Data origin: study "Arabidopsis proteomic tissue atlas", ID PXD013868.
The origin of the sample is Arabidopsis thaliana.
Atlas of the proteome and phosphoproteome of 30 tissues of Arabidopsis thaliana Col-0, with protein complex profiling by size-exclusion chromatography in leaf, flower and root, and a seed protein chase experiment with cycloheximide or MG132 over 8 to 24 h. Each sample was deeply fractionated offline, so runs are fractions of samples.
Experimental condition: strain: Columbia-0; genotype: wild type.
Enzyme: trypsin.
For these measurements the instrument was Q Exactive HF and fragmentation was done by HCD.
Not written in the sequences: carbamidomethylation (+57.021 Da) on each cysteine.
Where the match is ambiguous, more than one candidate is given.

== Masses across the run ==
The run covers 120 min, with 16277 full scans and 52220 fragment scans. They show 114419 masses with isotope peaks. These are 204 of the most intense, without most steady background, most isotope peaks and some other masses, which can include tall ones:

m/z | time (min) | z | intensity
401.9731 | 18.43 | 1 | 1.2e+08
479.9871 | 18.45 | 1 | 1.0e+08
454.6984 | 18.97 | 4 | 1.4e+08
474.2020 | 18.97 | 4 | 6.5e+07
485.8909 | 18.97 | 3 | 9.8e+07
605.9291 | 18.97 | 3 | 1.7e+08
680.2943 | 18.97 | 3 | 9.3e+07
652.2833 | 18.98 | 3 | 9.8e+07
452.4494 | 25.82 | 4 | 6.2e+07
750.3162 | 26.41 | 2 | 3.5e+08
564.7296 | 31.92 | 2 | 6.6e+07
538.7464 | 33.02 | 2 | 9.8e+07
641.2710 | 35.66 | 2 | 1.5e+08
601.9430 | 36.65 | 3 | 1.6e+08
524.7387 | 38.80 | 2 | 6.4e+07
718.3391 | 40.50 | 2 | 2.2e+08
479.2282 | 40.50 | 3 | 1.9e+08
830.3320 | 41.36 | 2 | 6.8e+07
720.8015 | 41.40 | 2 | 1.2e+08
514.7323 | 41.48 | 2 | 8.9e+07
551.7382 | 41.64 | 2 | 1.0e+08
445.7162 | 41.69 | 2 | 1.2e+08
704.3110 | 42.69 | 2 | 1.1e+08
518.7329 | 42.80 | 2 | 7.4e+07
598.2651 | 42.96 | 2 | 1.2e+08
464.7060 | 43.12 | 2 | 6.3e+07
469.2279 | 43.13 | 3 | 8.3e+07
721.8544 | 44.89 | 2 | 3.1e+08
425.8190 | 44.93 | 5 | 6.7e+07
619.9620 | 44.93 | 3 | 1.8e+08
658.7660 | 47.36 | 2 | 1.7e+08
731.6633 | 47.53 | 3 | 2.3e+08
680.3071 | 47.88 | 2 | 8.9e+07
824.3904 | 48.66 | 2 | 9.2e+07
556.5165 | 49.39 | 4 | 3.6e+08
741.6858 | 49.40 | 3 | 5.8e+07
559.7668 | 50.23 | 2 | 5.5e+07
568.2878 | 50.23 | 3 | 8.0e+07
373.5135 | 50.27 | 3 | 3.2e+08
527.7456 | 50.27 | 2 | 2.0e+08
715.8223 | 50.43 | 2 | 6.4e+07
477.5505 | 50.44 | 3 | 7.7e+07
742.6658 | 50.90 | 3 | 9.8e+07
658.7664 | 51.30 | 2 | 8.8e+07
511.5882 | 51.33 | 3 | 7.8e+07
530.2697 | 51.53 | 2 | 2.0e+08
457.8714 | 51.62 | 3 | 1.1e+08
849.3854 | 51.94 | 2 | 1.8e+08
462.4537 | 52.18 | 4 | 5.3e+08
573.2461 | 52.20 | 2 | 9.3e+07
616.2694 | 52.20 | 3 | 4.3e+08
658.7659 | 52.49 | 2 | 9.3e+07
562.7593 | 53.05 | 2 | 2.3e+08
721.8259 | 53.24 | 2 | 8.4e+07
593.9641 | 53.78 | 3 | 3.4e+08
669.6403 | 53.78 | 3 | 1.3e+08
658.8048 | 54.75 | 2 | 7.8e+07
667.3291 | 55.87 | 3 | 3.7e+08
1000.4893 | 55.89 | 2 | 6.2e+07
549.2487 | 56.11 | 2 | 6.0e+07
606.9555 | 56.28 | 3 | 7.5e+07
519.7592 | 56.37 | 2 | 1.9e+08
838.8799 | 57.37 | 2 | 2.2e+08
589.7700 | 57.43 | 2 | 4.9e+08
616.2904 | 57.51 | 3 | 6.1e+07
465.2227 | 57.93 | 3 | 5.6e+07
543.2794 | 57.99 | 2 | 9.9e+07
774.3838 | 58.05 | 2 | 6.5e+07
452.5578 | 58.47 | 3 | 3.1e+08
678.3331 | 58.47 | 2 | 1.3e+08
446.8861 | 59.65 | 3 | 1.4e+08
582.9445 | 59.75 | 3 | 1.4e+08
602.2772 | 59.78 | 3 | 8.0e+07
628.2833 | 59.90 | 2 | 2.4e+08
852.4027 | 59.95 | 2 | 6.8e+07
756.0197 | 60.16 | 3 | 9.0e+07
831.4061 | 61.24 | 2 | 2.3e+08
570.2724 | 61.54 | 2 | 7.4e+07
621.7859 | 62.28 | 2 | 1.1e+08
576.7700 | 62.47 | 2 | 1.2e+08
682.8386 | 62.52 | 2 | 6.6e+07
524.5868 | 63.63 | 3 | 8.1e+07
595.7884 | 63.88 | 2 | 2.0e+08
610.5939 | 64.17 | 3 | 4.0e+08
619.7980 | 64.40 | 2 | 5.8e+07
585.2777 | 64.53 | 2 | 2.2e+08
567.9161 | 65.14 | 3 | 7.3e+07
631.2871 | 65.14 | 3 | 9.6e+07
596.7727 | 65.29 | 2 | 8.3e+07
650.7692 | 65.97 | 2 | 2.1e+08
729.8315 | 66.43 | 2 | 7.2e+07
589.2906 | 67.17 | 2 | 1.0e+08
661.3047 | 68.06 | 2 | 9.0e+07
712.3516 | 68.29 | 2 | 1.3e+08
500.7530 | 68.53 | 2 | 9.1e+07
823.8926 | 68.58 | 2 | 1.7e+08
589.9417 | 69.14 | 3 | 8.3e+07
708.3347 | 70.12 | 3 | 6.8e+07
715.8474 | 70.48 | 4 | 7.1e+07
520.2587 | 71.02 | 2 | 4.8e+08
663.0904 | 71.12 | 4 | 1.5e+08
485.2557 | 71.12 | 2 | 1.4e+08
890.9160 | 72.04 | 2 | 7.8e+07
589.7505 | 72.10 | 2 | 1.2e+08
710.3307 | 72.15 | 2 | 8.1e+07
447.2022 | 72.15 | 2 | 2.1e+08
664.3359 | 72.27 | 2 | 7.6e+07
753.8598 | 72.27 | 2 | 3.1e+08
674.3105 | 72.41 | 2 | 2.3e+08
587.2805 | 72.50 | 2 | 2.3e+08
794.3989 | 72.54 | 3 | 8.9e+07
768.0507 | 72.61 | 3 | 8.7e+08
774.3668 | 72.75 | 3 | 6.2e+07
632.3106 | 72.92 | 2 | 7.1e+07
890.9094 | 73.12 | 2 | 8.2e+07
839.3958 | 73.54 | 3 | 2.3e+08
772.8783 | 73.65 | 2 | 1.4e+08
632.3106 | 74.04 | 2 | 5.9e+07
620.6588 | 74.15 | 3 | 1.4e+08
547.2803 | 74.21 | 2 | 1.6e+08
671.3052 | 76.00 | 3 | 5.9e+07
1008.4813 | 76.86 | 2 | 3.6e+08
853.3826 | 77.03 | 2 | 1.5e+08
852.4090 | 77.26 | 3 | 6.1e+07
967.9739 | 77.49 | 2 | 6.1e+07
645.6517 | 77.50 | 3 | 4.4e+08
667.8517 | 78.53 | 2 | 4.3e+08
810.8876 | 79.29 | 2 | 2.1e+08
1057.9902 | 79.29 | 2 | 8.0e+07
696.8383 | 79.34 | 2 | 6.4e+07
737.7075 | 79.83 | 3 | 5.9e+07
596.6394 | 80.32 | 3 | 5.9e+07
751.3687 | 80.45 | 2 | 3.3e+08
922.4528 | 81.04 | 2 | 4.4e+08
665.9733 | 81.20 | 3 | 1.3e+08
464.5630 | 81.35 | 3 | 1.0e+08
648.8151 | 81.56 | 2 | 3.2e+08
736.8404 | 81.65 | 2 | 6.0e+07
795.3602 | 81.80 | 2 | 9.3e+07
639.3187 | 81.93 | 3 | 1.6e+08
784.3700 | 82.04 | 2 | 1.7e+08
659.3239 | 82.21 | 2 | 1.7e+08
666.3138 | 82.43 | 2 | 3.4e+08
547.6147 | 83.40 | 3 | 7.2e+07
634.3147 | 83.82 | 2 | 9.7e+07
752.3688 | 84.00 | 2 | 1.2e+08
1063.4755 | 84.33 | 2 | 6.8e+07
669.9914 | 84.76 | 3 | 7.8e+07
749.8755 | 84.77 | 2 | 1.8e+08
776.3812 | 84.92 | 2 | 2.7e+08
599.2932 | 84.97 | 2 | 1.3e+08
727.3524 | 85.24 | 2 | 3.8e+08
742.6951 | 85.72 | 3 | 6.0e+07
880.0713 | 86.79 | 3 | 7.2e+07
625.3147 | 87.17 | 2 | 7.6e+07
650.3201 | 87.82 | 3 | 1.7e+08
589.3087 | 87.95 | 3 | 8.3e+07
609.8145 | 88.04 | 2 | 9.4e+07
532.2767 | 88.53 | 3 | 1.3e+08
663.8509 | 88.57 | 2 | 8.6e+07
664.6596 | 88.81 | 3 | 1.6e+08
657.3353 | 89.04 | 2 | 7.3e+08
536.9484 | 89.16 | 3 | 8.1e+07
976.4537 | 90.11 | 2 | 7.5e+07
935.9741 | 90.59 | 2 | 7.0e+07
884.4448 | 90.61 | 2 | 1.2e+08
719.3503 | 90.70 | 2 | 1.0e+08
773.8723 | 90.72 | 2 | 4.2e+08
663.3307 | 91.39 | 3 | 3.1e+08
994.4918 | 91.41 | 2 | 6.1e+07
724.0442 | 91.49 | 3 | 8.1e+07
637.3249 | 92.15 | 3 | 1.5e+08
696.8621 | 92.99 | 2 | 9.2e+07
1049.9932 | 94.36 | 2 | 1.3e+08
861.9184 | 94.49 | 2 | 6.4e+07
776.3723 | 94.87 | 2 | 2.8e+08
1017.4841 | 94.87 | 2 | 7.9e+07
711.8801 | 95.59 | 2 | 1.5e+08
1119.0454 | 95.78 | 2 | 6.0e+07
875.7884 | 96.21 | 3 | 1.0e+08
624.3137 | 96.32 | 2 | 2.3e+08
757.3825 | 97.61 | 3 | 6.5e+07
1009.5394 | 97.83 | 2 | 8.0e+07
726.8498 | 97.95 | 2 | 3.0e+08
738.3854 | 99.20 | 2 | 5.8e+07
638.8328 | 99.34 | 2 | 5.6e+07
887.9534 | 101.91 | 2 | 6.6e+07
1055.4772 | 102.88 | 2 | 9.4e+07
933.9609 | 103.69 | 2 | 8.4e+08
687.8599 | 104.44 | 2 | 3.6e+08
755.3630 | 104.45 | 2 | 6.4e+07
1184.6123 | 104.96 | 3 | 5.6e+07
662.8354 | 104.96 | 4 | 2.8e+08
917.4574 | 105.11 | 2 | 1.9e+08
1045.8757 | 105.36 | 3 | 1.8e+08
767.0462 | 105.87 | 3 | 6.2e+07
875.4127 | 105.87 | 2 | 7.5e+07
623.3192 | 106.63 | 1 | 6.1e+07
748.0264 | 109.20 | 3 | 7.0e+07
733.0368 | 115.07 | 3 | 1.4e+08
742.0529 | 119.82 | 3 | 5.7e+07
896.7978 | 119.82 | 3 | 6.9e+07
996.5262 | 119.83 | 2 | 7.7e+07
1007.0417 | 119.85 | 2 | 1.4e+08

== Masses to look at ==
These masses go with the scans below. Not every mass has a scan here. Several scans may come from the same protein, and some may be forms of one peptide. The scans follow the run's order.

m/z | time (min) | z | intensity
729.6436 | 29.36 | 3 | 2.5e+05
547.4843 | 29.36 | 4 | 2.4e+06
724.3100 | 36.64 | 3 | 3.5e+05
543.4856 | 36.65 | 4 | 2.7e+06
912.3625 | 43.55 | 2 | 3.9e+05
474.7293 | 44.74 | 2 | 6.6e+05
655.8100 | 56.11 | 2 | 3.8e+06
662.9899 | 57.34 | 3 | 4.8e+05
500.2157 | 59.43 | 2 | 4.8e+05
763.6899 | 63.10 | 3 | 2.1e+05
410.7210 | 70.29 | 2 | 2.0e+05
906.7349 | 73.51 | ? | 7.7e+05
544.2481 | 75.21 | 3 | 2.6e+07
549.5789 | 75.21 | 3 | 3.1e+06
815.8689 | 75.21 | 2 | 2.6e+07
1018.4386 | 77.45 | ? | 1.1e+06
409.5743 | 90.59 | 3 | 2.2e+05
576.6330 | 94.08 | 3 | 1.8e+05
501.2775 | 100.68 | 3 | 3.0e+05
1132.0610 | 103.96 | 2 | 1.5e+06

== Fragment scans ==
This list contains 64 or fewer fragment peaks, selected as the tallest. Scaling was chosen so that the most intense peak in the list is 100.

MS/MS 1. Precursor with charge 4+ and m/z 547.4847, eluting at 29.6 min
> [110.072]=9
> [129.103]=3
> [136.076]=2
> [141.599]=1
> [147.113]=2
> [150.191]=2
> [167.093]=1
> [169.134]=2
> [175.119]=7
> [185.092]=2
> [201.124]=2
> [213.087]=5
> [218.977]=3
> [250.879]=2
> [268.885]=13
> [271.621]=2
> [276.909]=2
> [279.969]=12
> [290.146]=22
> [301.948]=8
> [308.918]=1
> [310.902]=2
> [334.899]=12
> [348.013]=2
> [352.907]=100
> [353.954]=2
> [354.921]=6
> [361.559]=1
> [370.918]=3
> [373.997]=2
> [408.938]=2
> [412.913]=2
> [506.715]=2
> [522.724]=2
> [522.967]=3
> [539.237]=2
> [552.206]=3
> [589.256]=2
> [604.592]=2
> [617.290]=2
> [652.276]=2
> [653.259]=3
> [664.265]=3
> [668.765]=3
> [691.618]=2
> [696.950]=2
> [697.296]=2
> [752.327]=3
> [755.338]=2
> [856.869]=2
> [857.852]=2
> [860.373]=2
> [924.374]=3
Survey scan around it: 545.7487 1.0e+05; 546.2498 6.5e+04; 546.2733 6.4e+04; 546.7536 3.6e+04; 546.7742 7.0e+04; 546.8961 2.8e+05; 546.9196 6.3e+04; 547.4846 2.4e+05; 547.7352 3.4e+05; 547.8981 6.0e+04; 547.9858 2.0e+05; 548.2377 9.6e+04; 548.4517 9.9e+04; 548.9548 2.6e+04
Rank 1: VPDYGHSQGQGHGDVTM(+15.99)DDR
Reliability: probable, 90%
Peak annotations: immonium H 110.07 | immonium Y 136.08 | a_2 169.13 | y_1 175.12 | y_2 290.15 | y_4 552.21 | y_5-CH4SO 589.26 | y_12^2+ 652.28 | y_5 653.26 | y_18^3+ 664.27 | y_6 752.33 | y_16^2+ 856.87 | y_8-CH4SO 860.37 | y_8 924.37

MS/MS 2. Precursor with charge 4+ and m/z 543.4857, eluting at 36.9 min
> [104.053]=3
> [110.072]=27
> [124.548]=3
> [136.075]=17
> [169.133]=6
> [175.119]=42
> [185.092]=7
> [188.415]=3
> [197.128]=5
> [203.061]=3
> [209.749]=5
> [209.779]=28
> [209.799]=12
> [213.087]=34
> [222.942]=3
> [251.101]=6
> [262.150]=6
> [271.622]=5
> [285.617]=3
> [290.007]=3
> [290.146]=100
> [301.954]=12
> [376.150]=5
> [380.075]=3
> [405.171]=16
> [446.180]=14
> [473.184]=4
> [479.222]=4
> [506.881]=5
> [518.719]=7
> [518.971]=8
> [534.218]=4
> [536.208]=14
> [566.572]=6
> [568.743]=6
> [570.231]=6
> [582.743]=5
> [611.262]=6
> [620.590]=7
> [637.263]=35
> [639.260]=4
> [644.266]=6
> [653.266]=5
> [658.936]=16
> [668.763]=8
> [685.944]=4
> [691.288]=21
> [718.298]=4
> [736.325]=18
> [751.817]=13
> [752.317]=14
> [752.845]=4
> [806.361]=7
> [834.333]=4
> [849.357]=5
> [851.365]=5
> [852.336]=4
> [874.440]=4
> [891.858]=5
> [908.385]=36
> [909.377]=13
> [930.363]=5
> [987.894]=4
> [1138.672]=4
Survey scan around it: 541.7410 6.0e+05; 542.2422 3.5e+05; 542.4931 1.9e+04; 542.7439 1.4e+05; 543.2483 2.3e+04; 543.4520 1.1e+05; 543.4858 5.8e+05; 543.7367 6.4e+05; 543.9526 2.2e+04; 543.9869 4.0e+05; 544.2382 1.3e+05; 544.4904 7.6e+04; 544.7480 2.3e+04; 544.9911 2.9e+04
Against scan 1, this peptide measures about 16.00 Da lighter. Recurring here: scan 1's y_1 and y_2. Moved by the same mass, divided by the ion's charge: scan 1's y_4 to 536.21, y_5 to 637.26, y_6 to 736.33, y_8 to 908.39, y_12^2+ to 644.27.
Rank 1: VPDYGHSQGQGHGDVTMDDR
Reliability: confident, 99%
Peak annotations: immonium M 104.05 | immonium H 110.07 | immonium Y 136.08 | a_2 169.13 | y_1 175.12 | int PD-CO 185.09 | b_2 197.13 | int PD 213.09 | y_2 290.15 | int PDY 376.15 | y_3 405.17 | y_8-NH3^2+ 446.18 | y_19^4+ 518.72 | y_19^4+ iso1 518.97 | y_4 536.21 | int PDYGH 570.23 | y_17^3+ 620.59 | y_5 637.26 | y_12^2+ 644.27 | y_18^3+ 658.94 | y_19^3+ 691.29 | b_14^2+ 718.30 | y_6 736.33 | y_14^2+ 751.82 | y_14^2+ iso1 752.32 | y_7-NH3 834.33 | y_7 851.37 | y_8 908.39 | y_18^2+ 987.89

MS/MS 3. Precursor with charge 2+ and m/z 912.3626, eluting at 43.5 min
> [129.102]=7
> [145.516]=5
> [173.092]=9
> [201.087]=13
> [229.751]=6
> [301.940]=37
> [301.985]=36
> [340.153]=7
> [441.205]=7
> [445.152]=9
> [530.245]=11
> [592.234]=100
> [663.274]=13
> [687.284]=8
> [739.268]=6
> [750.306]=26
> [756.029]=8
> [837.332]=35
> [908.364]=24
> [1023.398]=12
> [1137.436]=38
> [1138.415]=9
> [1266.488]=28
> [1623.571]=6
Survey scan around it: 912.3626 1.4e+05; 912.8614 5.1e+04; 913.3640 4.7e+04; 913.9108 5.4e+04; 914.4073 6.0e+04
Rank 1: AEEDLENDASSAPCCR
Reliability: confident, 99%
Peak annotations: a_2 173.09 | b_2 201.09 | b_4 445.15 | y_4 592.23 | y_5 663.27 | b_6 687.28 | y_6 750.31 | y_7 837.33 | y_8 908.36 | y_9 1023.40 | y_10 1137.44 | y_11 1266.49

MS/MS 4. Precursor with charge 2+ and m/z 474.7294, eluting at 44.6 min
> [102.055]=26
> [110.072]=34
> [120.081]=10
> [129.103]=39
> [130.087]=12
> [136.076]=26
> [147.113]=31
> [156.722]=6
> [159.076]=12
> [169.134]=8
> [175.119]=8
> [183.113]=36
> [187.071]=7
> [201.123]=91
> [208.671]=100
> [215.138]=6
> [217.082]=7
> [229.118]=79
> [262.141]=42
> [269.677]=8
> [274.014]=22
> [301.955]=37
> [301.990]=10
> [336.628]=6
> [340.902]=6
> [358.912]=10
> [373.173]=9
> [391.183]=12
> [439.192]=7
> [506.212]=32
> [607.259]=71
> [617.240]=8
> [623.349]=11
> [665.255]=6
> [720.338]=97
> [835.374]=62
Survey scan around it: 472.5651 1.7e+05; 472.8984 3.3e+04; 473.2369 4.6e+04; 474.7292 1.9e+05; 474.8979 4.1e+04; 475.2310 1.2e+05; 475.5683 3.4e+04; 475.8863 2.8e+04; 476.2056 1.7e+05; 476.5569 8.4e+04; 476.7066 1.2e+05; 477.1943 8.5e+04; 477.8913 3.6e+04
Rank 1: LDLTDEDK
Reliability: confident, 99%
Peak annotations: immonium E 102.06 | y_1-H2O 129.10 | y_1-NH3 130.09 | y_1 147.11 | a_2 201.12 | int LT 215.14 | int TD 217.08 | b_2 229.12 | y_2 262.14 | y_3-H2O 373.17 | y_3 391.18 | y_4 506.21 | y_5 607.26 | y_6 720.34 | y_7 835.37

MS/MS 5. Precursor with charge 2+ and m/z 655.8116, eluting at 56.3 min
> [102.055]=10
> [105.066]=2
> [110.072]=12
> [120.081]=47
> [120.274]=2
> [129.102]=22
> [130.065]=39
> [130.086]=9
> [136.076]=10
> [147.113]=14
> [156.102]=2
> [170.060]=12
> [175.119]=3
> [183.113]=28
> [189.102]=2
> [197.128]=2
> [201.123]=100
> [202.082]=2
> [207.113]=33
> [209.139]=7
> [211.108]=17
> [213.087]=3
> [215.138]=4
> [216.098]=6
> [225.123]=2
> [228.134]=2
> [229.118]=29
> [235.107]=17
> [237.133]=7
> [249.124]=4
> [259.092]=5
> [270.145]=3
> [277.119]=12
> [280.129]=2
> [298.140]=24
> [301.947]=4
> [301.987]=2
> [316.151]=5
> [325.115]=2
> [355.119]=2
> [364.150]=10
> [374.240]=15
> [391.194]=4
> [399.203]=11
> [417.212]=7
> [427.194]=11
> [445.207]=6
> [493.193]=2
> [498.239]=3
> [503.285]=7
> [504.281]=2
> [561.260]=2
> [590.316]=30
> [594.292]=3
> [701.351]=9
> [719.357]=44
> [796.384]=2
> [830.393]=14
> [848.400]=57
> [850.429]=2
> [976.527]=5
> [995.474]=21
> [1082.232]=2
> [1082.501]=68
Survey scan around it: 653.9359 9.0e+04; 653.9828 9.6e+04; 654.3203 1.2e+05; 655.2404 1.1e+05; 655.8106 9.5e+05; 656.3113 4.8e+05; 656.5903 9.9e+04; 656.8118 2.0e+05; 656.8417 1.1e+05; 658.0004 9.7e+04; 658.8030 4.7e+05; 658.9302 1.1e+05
Rank 1: EVSFEESEGGIK
Reliability: confident, 99%
Peak annotations: a_1 102.06 | immonium F 120.08 | y_1-H2O 129.10 | y_1-NH3 130.09 | y_1 147.11 | a_2 201.12 | int SF-CO 207.11 | b_2-H2O 211.11 | int GGI 228.13 | b_2 229.12 | int SF 235.11 | int FE-CO 249.12 | int EE 259.09 | int FE 277.12 | b_3-H2O 298.14 | b_3 316.15 | int SFE 364.15 | y_4 374.24 | b_4-H2O 445.21 | int SFEE 493.19 | y_9^2+ 498.24 | y_5 503.29 | y_6 590.32 | y_7-H2O 701.35 | y_7 719.36 | y_8-H2O 830.39 | y_8 848.40 | y_9 995.47 | y_10 1082.50

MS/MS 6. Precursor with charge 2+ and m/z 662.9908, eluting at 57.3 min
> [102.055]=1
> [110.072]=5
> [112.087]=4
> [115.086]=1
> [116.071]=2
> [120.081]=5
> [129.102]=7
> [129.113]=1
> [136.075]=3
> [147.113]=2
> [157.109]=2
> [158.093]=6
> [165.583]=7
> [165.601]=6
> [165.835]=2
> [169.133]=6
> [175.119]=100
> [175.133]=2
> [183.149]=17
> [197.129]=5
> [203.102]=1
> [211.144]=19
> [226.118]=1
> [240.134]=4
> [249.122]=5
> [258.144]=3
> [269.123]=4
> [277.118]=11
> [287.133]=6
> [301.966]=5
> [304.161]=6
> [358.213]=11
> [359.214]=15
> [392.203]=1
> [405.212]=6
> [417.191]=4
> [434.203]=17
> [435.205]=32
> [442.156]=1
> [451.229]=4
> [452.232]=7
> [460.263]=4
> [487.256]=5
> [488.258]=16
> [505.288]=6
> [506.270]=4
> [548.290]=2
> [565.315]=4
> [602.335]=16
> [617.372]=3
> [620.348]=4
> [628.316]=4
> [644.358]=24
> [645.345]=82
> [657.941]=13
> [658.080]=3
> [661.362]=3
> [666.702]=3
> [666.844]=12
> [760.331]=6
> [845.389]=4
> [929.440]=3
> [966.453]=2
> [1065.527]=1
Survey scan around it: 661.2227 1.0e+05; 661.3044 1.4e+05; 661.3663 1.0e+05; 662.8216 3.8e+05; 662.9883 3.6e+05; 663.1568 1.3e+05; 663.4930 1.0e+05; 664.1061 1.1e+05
Rank 1: unassigned

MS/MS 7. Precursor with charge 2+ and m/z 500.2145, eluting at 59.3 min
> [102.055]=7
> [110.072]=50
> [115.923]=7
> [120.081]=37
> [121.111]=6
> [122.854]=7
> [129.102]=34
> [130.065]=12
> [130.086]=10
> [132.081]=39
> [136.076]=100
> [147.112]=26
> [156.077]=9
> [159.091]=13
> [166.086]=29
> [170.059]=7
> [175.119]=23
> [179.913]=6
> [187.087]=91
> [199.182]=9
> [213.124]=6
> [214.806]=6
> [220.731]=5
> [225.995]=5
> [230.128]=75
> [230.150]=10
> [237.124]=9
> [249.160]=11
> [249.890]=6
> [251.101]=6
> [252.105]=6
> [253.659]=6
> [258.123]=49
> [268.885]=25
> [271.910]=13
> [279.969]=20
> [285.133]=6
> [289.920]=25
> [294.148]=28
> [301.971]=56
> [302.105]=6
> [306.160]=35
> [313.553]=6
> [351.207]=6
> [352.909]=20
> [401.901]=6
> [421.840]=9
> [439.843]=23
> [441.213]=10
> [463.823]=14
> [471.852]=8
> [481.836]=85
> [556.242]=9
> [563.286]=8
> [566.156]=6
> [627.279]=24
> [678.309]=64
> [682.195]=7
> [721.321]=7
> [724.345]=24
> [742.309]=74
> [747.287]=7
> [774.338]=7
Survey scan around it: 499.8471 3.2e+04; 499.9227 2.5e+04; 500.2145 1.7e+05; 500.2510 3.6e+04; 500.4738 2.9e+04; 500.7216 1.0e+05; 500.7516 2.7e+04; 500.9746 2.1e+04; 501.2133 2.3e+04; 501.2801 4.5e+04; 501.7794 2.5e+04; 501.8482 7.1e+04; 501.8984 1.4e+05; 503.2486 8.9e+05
Rank 1: AWDADFM(+15.99)K
Reliability: confident, 99%
Peak annotations: immonium F 120.08 | y_1-H2O 129.10 | y_1-NH3 130.09 | y_1 147.11 | immonium W 159.09 | a_2 230.13 | y_2-CH4SO 230.15 | b_2 258.12 | y_2 294.15 | y_3 441.21 | y_4 556.24 | y_5 627.28 | y_6-CH4SO 678.31 | y_6 742.31

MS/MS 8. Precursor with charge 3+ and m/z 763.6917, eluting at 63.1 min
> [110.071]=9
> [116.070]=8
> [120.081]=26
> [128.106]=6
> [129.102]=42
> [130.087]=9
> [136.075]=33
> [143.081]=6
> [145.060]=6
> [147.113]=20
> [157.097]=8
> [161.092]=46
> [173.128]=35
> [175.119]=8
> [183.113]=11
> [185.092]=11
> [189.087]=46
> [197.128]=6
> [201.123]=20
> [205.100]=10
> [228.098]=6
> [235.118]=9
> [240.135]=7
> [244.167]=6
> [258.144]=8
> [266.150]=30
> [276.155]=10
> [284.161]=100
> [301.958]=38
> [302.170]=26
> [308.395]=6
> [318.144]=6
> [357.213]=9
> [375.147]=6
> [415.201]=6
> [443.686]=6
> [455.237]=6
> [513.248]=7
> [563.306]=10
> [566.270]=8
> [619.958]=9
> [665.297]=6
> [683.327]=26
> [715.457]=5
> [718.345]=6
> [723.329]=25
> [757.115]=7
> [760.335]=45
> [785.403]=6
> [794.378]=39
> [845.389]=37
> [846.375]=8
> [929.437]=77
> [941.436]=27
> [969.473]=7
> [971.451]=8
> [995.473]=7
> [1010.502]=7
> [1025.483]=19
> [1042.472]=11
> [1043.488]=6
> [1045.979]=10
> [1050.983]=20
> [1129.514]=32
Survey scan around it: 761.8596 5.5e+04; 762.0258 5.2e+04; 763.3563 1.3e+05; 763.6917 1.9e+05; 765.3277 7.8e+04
Rank 1: none found

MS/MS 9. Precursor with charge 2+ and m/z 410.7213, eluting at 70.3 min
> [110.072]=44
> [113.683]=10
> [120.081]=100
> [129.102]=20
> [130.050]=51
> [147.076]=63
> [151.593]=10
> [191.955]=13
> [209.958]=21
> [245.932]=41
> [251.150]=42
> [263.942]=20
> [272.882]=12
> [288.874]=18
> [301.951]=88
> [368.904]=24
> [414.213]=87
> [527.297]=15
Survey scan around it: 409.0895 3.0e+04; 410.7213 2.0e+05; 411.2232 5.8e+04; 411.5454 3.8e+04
Rank 1: no confident match

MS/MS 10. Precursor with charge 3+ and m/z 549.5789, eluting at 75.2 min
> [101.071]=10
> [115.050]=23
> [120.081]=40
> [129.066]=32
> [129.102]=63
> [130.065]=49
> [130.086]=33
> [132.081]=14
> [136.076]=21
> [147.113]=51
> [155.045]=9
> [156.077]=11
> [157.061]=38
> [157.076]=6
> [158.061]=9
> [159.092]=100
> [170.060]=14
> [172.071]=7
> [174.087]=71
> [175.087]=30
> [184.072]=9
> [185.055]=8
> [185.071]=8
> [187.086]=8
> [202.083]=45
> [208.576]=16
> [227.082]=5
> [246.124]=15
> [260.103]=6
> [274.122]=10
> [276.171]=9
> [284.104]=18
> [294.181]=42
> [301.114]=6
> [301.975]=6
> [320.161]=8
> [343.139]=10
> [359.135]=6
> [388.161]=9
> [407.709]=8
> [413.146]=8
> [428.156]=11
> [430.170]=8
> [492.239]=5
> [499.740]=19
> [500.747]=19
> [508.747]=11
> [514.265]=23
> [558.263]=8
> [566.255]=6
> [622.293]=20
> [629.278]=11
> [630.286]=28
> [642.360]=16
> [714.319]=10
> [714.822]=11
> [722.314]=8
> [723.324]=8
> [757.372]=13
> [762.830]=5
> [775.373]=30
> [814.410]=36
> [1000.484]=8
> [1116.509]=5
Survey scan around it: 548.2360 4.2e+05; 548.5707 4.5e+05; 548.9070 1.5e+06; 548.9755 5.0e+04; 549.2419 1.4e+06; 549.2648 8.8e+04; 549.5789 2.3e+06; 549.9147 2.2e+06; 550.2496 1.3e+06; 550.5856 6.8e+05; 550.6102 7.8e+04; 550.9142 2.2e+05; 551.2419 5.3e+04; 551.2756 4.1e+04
Rank 1: NSW(+15.99)GADWGDKGYFK
Reliability: unlikely, 25%
Other possibilities: NSWGADW(+15.99)GDKGYFK (unlikely, 20%); something else (possible, 55%)
Peak annotations (best match): int GA-CO 101.07 | immonium F 120.08 | int GA 129.07 | y_1-H2O 129.10 | y_1-NH3 130.09 | immonium Y 136.08 | y_1 147.11 | immonium W 159.09 | a_2 174.09 | b_2-H2O 184.07 | b_2-NH3 185.06 | b_2 202.08 | int W(+15.99)G 260.10 | y_2-H2O 276.17 | y_2 294.18 | int DWG 359.14 | y_7^2+ 407.71 | int GADW 430.17 | y_8-NH3^2+ 492.24 | y_8^2+ 500.75 | y_4 514.27 | y_9^2+ 558.26 | y_11^2+ 622.29 | y_5 642.36 | y_12-H2O^2+ 714.32 | y_12-NH3^2+ 714.82 | y_12^2+ 723.32 | y_7 814.41 | y_8 1000.48

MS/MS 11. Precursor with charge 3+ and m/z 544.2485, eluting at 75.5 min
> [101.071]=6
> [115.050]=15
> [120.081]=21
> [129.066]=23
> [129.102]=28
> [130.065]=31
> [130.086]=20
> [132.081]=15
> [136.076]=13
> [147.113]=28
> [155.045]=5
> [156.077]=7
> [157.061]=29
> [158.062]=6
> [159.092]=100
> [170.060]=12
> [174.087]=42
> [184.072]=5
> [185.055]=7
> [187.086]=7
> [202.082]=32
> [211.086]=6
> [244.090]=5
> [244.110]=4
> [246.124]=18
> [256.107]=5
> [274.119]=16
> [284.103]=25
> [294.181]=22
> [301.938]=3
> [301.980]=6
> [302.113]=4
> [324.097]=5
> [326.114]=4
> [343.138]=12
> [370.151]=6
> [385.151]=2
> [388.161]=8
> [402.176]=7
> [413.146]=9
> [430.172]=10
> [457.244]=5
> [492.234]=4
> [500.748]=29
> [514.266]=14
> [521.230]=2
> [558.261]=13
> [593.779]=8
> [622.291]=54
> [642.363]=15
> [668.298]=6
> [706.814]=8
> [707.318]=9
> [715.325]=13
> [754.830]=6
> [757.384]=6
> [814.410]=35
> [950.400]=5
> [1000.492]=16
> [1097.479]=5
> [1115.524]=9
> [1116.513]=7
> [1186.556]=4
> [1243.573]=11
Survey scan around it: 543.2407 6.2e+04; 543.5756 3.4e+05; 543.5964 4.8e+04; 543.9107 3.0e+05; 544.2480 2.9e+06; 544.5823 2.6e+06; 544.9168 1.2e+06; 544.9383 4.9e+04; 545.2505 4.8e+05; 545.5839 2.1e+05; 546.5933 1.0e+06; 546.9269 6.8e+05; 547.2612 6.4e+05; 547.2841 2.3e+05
Rank 1: NSWGADWGDKGYFK
Reliability: confident, 99%
Peak annotations: int GA-CO 101.07 | immonium F 120.08 | int GA 129.07 | y_1-H2O 129.10 | y_1-NH3 130.09 | immonium Y 136.08 | y_1 147.11 | immonium W 159.09 | a_2 174.09 | b_2-H2O 184.07 | b_2-NH3 185.06 | b_2 202.08 | int WG 244.11 | int SW-CO 246.12 | int SW-H2O 256.11 | int SW 274.12 | y_2 294.18 | int DW 302.11 | b_3-H2O 370.15 | b_3 388.16 | int SWGA 402.18 | int WGAD 430.17 | y_3 457.24 | y_8-NH3^2+ 492.23 | y_8^2+ 500.75 | y_4 514.27 | y_9^2+ 558.26 | y_10^2+ 593.78 | y_11^2+ 622.29 | y_5 642.36 | y_12-NH3^2+ 706.81 | y_12-NH3^2+ iso1 707.32 | y_12^2+ 715.33 | y_6 757.38 | y_7 814.41 | y_8 1000.49 | y_9 1115.52 | y_10 1186.56 | y_11 1243.57

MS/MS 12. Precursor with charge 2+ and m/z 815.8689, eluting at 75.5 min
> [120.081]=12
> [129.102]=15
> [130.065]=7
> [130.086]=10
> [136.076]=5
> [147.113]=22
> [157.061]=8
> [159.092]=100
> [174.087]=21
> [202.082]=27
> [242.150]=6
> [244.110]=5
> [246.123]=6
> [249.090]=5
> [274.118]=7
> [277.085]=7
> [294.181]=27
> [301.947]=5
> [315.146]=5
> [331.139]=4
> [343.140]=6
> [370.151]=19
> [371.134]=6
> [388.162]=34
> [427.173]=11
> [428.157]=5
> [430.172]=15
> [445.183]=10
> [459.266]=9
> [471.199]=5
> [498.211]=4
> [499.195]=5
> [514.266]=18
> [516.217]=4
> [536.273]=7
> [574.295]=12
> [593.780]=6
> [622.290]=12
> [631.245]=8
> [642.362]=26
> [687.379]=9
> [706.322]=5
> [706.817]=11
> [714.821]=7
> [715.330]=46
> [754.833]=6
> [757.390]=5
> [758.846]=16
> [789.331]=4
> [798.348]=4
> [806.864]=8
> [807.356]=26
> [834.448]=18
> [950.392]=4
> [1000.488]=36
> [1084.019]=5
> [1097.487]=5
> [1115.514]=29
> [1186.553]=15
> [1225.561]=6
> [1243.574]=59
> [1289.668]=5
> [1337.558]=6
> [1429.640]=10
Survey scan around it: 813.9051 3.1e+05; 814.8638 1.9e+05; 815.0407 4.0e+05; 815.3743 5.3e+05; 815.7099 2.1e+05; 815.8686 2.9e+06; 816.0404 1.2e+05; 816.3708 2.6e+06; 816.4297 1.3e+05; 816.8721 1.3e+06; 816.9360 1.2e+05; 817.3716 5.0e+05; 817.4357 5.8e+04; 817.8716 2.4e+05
Same neutral mass as scan 11, in a different charge state and at about the same time. Shared peaks include that scan's y_6, y_8, y_9, y_10, y_10^2+, y_11, y_11^2+ and y_12^2+.
Rank 1: NSWGADWGDKGYFK
Reliability: confident, 99%
Peak annotations: immonium F 120.08 | y_1-H2O 129.10 | y_1-NH3 130.09 | immonium Y 136.08 | y_1 147.11 | immonium W 159.09 | a_2 174.09 | b_2 202.08 | int WG 244.11 | int SW-CO 246.12 | int SW 274.12 | y_2 294.18 | int WGA 315.15 | int SWG 331.14 | b_3-H2O 370.15 | b_3-NH3 371.13 | b_3 388.16 | b_4-H2O 427.17 | b_4-NH3 428.16 | int WGAD 430.17 | b_4 445.18 | b_5-H2O 498.21 | b_5-NH3 499.20 | y_4 514.27 | b_5 516.22 | y_10^2+ 593.78 | y_11^2+ 622.29 | b_6 631.25 | y_5 642.36 | y_12-H2O^2+ 706.32 | y_12-NH3^2+ 706.82 | y_12^2+ 715.33 | y_6 757.39 | y_13^2+ 758.85 | parent-H2O^2+ 806.86 | parent-NH3^2+ 807.36 | y_8 1000.49 | y_9 1115.51 | y_10 1186.55 | y_11-H2O 1225.56 | y_11 1243.57 | b_12 1337.56 | y_12 1429.64

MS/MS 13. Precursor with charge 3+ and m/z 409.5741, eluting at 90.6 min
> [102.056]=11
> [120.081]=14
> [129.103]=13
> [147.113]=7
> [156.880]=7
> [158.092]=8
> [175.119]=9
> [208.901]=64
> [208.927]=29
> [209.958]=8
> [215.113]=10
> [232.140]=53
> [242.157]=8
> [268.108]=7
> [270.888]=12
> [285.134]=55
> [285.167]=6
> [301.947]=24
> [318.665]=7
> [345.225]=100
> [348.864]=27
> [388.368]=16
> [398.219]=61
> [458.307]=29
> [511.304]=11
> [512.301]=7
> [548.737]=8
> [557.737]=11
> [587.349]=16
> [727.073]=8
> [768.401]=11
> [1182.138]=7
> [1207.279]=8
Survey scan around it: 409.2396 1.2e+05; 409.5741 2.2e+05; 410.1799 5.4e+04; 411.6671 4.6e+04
Rank 1: FHIIQELLGR via the M+1 peak
Reliability: confident, 99%
Peak annotations: immonium E 102.06 | immonium F 120.08 | y_1-NH3 158.09 | y_1 175.12 | y_2-NH3 215.11 | y_2 232.14 | b_2 285.13 | y_3 345.23 | b_3 398.22 | y_4 458.31 | b_4 511.30 | y_5 587.35 | b_6 768.40

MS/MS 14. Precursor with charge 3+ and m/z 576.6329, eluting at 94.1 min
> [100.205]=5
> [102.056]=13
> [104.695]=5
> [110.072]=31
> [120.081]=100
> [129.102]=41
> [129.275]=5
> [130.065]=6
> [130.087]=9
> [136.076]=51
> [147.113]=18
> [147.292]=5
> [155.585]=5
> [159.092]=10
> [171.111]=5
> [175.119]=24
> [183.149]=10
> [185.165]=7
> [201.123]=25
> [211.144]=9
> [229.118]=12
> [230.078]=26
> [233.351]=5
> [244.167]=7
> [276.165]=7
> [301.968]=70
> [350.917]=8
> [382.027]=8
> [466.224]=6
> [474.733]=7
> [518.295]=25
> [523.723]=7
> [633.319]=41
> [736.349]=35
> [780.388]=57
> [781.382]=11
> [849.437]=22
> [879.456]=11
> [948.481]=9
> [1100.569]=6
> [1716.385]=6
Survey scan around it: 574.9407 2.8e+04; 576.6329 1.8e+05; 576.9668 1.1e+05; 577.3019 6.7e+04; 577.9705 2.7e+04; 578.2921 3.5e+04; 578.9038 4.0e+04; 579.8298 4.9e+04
Rank 1: KYDESLLVFDEITR
Reliability: confident, 99%
Peak annotations: immonium E 102.06 | immonium F 120.08 | immonium Y 136.08 | y_1 175.12 | int SL 201.12 | y_2 276.17 | y_4 518.30 | y_5 633.32 | b_6 736.35 | y_6 780.39 | b_7 849.44 | y_7 879.46

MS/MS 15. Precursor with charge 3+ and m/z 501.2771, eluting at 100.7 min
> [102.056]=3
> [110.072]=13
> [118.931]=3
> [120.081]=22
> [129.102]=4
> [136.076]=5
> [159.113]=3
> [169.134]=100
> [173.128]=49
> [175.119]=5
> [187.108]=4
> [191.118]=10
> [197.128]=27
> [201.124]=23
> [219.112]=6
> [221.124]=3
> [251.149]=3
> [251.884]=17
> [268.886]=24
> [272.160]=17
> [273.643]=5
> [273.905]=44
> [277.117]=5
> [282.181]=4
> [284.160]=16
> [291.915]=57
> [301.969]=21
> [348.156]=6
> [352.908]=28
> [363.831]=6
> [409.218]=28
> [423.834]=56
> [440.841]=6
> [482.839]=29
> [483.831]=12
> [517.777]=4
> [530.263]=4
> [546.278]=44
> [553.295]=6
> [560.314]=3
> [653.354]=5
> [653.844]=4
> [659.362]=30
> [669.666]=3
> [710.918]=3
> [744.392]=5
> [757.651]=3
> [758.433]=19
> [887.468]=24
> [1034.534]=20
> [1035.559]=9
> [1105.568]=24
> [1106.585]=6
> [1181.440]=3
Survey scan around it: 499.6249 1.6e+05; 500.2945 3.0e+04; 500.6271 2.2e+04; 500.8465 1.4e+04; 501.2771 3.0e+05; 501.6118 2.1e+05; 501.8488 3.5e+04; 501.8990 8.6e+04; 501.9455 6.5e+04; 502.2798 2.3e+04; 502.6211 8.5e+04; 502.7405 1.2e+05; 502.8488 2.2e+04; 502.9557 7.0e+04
Rank 1: PVSIAFEVIHSFR
Reliability: confident, 99%
Peak annotations: immonium E 102.06 | immonium H 110.07 | immonium F 120.08 | int VS-CO 159.11 | a_2 169.13 | int SI-CO 173.13 | y_1 175.12 | int VS 187.11 | int AF-CO 191.12 | b_2 197.13 | int SI 201.12 | int AF 219.11 | int IH 251.15 | int SIA 272.16 | y_4^2+ 273.64 | int FE 277.12 | b_3 284.16 | int AFE 348.16 | y_3 409.22 | y_8^2+ 517.78 | y_4 546.28 | y_9^2+ 553.30 | y_11^2+ 653.35 | y_5 659.36 | b_7 744.39 | y_6 758.43 | y_7 887.47 | y_8 1034.53 | y_9 1105.57

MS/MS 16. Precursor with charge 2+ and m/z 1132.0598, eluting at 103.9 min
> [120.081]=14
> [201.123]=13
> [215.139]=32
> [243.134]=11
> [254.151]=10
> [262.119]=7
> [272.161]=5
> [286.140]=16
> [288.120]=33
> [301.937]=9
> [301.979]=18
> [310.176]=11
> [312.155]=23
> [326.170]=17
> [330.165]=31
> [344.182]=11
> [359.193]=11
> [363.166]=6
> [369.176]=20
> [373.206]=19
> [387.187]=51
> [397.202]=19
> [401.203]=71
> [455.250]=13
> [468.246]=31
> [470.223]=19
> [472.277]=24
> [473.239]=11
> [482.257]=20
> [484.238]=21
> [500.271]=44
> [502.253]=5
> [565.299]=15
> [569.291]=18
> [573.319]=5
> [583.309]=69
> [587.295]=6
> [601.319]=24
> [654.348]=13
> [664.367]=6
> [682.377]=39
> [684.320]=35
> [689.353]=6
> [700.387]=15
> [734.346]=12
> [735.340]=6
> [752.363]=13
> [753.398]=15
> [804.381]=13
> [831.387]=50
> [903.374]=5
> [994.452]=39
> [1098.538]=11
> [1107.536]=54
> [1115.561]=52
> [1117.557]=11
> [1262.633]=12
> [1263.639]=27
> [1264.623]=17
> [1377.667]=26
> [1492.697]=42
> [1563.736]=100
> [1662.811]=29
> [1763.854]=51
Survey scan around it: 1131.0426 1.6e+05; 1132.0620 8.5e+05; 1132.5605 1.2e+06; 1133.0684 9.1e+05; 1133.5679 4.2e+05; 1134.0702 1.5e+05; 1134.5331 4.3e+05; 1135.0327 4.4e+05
Rank 1: LTDAVTVADNGVLYFTDASYK
Reliability: confident, 98%
Peak annotations: immonium F 120.08 | int VT 201.12 | b_2 215.14 | int AVT-H2O 254.15 | int AVT 272.16 | int DAV 286.14 | int TDA 288.12 | y_2 310.18 | b_3-H2O 312.16 | b_3 330.17 | a_4 373.21 | int TDAV 387.19 | b_4 401.20 | y_4 468.25 | a_5 472.28 | b_5-H2O 482.26 | b_5 500.27 | b_6-H2O 583.31 | b_6 601.32 | b_7-H2O 682.38 | y_6 684.32 | b_7 700.39 | y_7 831.39 | y_8 994.45 | y_9 1107.54 | y_12 1377.67 | y_13 1492.70 | y_14 1563.74 | y_15 1662.81 | y_16 1763.85

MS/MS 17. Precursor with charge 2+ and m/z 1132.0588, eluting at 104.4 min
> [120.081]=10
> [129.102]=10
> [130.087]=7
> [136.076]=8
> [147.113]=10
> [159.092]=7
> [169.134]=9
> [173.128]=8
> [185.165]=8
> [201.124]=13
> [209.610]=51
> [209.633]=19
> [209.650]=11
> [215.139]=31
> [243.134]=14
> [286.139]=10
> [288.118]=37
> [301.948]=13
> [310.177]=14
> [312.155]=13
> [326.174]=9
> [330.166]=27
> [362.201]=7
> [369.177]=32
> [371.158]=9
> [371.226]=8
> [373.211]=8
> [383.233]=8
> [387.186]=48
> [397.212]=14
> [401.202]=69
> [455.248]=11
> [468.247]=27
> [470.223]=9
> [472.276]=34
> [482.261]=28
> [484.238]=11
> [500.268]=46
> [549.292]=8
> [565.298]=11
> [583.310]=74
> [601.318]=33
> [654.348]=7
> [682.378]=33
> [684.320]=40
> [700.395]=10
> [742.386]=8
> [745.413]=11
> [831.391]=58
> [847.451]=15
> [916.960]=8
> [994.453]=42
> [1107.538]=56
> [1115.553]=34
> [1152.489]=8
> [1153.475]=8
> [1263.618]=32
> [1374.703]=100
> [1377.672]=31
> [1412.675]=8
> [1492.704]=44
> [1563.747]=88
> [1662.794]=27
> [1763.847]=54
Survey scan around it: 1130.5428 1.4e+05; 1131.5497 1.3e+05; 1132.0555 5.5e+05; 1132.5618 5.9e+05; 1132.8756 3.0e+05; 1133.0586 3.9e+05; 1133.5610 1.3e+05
Same precursor as scan 16. The peaks in common include that scan's y_7, y_8, y_9, y_12, y_13, y_14, y_15 and y_16.
Rank 1: LTDAVTVADNGVLYFTDASYK
Reliability: confident, 99%
Peak annotations: immonium F 120.08 | y_1-H2O 129.10 | y_1-NH3 130.09 | immonium Y 136.08 | y_1 147.11 | int VT-CO 173.13 | int VT 201.12 | b_2 215.14 | int DAV 286.14 | int TDA 288.12 | y_2 310.18 | b_3-H2O 312.16 | b_3 330.17 | a_4 373.21 | int TDAV 387.19 | y_3 397.21 | b_4 401.20 | y_4 468.25 | a_5 472.28 | b_5-H2O 482.26 | b_5 500.27 | b_6-H2O 583.31 | b_6 601.32 | b_7-H2O 682.38 | y_6 684.32 | b_7 700.40 | y_7 831.39 | y_8 994.45 | y_9 1107.54 | y_11 1263.62 | y_12 1377.67 | y_13 1492.70 | y_14 1563.75 | y_15 1662.79 | y_16 1763.85

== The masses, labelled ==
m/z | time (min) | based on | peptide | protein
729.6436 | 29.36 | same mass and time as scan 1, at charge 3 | VPDYGHSQGQGHGDVTM(+15.99)DDR | T2E22.20
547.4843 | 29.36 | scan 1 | VPDYGHSQGQGHGDVTM(+15.99)DDR | T2E22.20
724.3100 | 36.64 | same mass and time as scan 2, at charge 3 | VPDYGHSQGQGHGDVTMDDR | T2E22.20
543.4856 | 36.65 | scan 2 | VPDYGHSQGQGHGDVTMDDR | T2E22.20
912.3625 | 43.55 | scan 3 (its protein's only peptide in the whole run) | AEEDLENDASSAPCCR | hypothetical protein (A0A178WHL2) (rests on one peptide)
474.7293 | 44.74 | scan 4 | LDLTDEDK | HVT1
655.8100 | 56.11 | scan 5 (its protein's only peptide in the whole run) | EVSFEESEGGIK | hypothetical protein (A0A178UGH0) (rests on one peptide)
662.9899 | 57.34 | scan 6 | unknown | -
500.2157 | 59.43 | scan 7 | AWDADFM(+15.99)K | SKP1A
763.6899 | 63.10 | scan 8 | unknown | -
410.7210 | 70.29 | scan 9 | unknown | -
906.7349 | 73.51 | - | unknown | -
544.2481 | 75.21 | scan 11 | NSWGADWGDKGYFK | ALEU
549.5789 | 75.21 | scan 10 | NSW(+15.99)GADWGDKGYFK (only a guess) | ALEU, if the peptide is right
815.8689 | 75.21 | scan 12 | NSWGADWGDKGYFK | ALEU
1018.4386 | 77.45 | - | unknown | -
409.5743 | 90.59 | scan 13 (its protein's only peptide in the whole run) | FHIIQELLGR via the M+1 peak | HAD-superfamily hydrolase, subfamily IG, 5'-nucleotidase (A0A178VR03) (rests on one peptide)
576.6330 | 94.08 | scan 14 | KYDESLLVFDEITR | HVT1
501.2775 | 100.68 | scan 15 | PVSIAFEVIHSFR | ALEU
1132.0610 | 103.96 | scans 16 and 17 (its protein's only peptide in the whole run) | LTDAVTVADNGVLYFTDASYK | SSL7 (rests on one peptide)

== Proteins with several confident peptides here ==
- Scans 4 and 14: 2 peptides of DExH-box ATP-dependent RNA helicase DExH6 (HVT1, F4INY4). These scans cover residues 404-411 and 945-958 of its 1299 residues.
- Scans 11, 12 and 15: 2 peptides of Thiol protease aleurain (ALEU, Q8H166). These scans cover residues 272-284 and 325-338 of its 358 residues. Scan 10 may belong here too.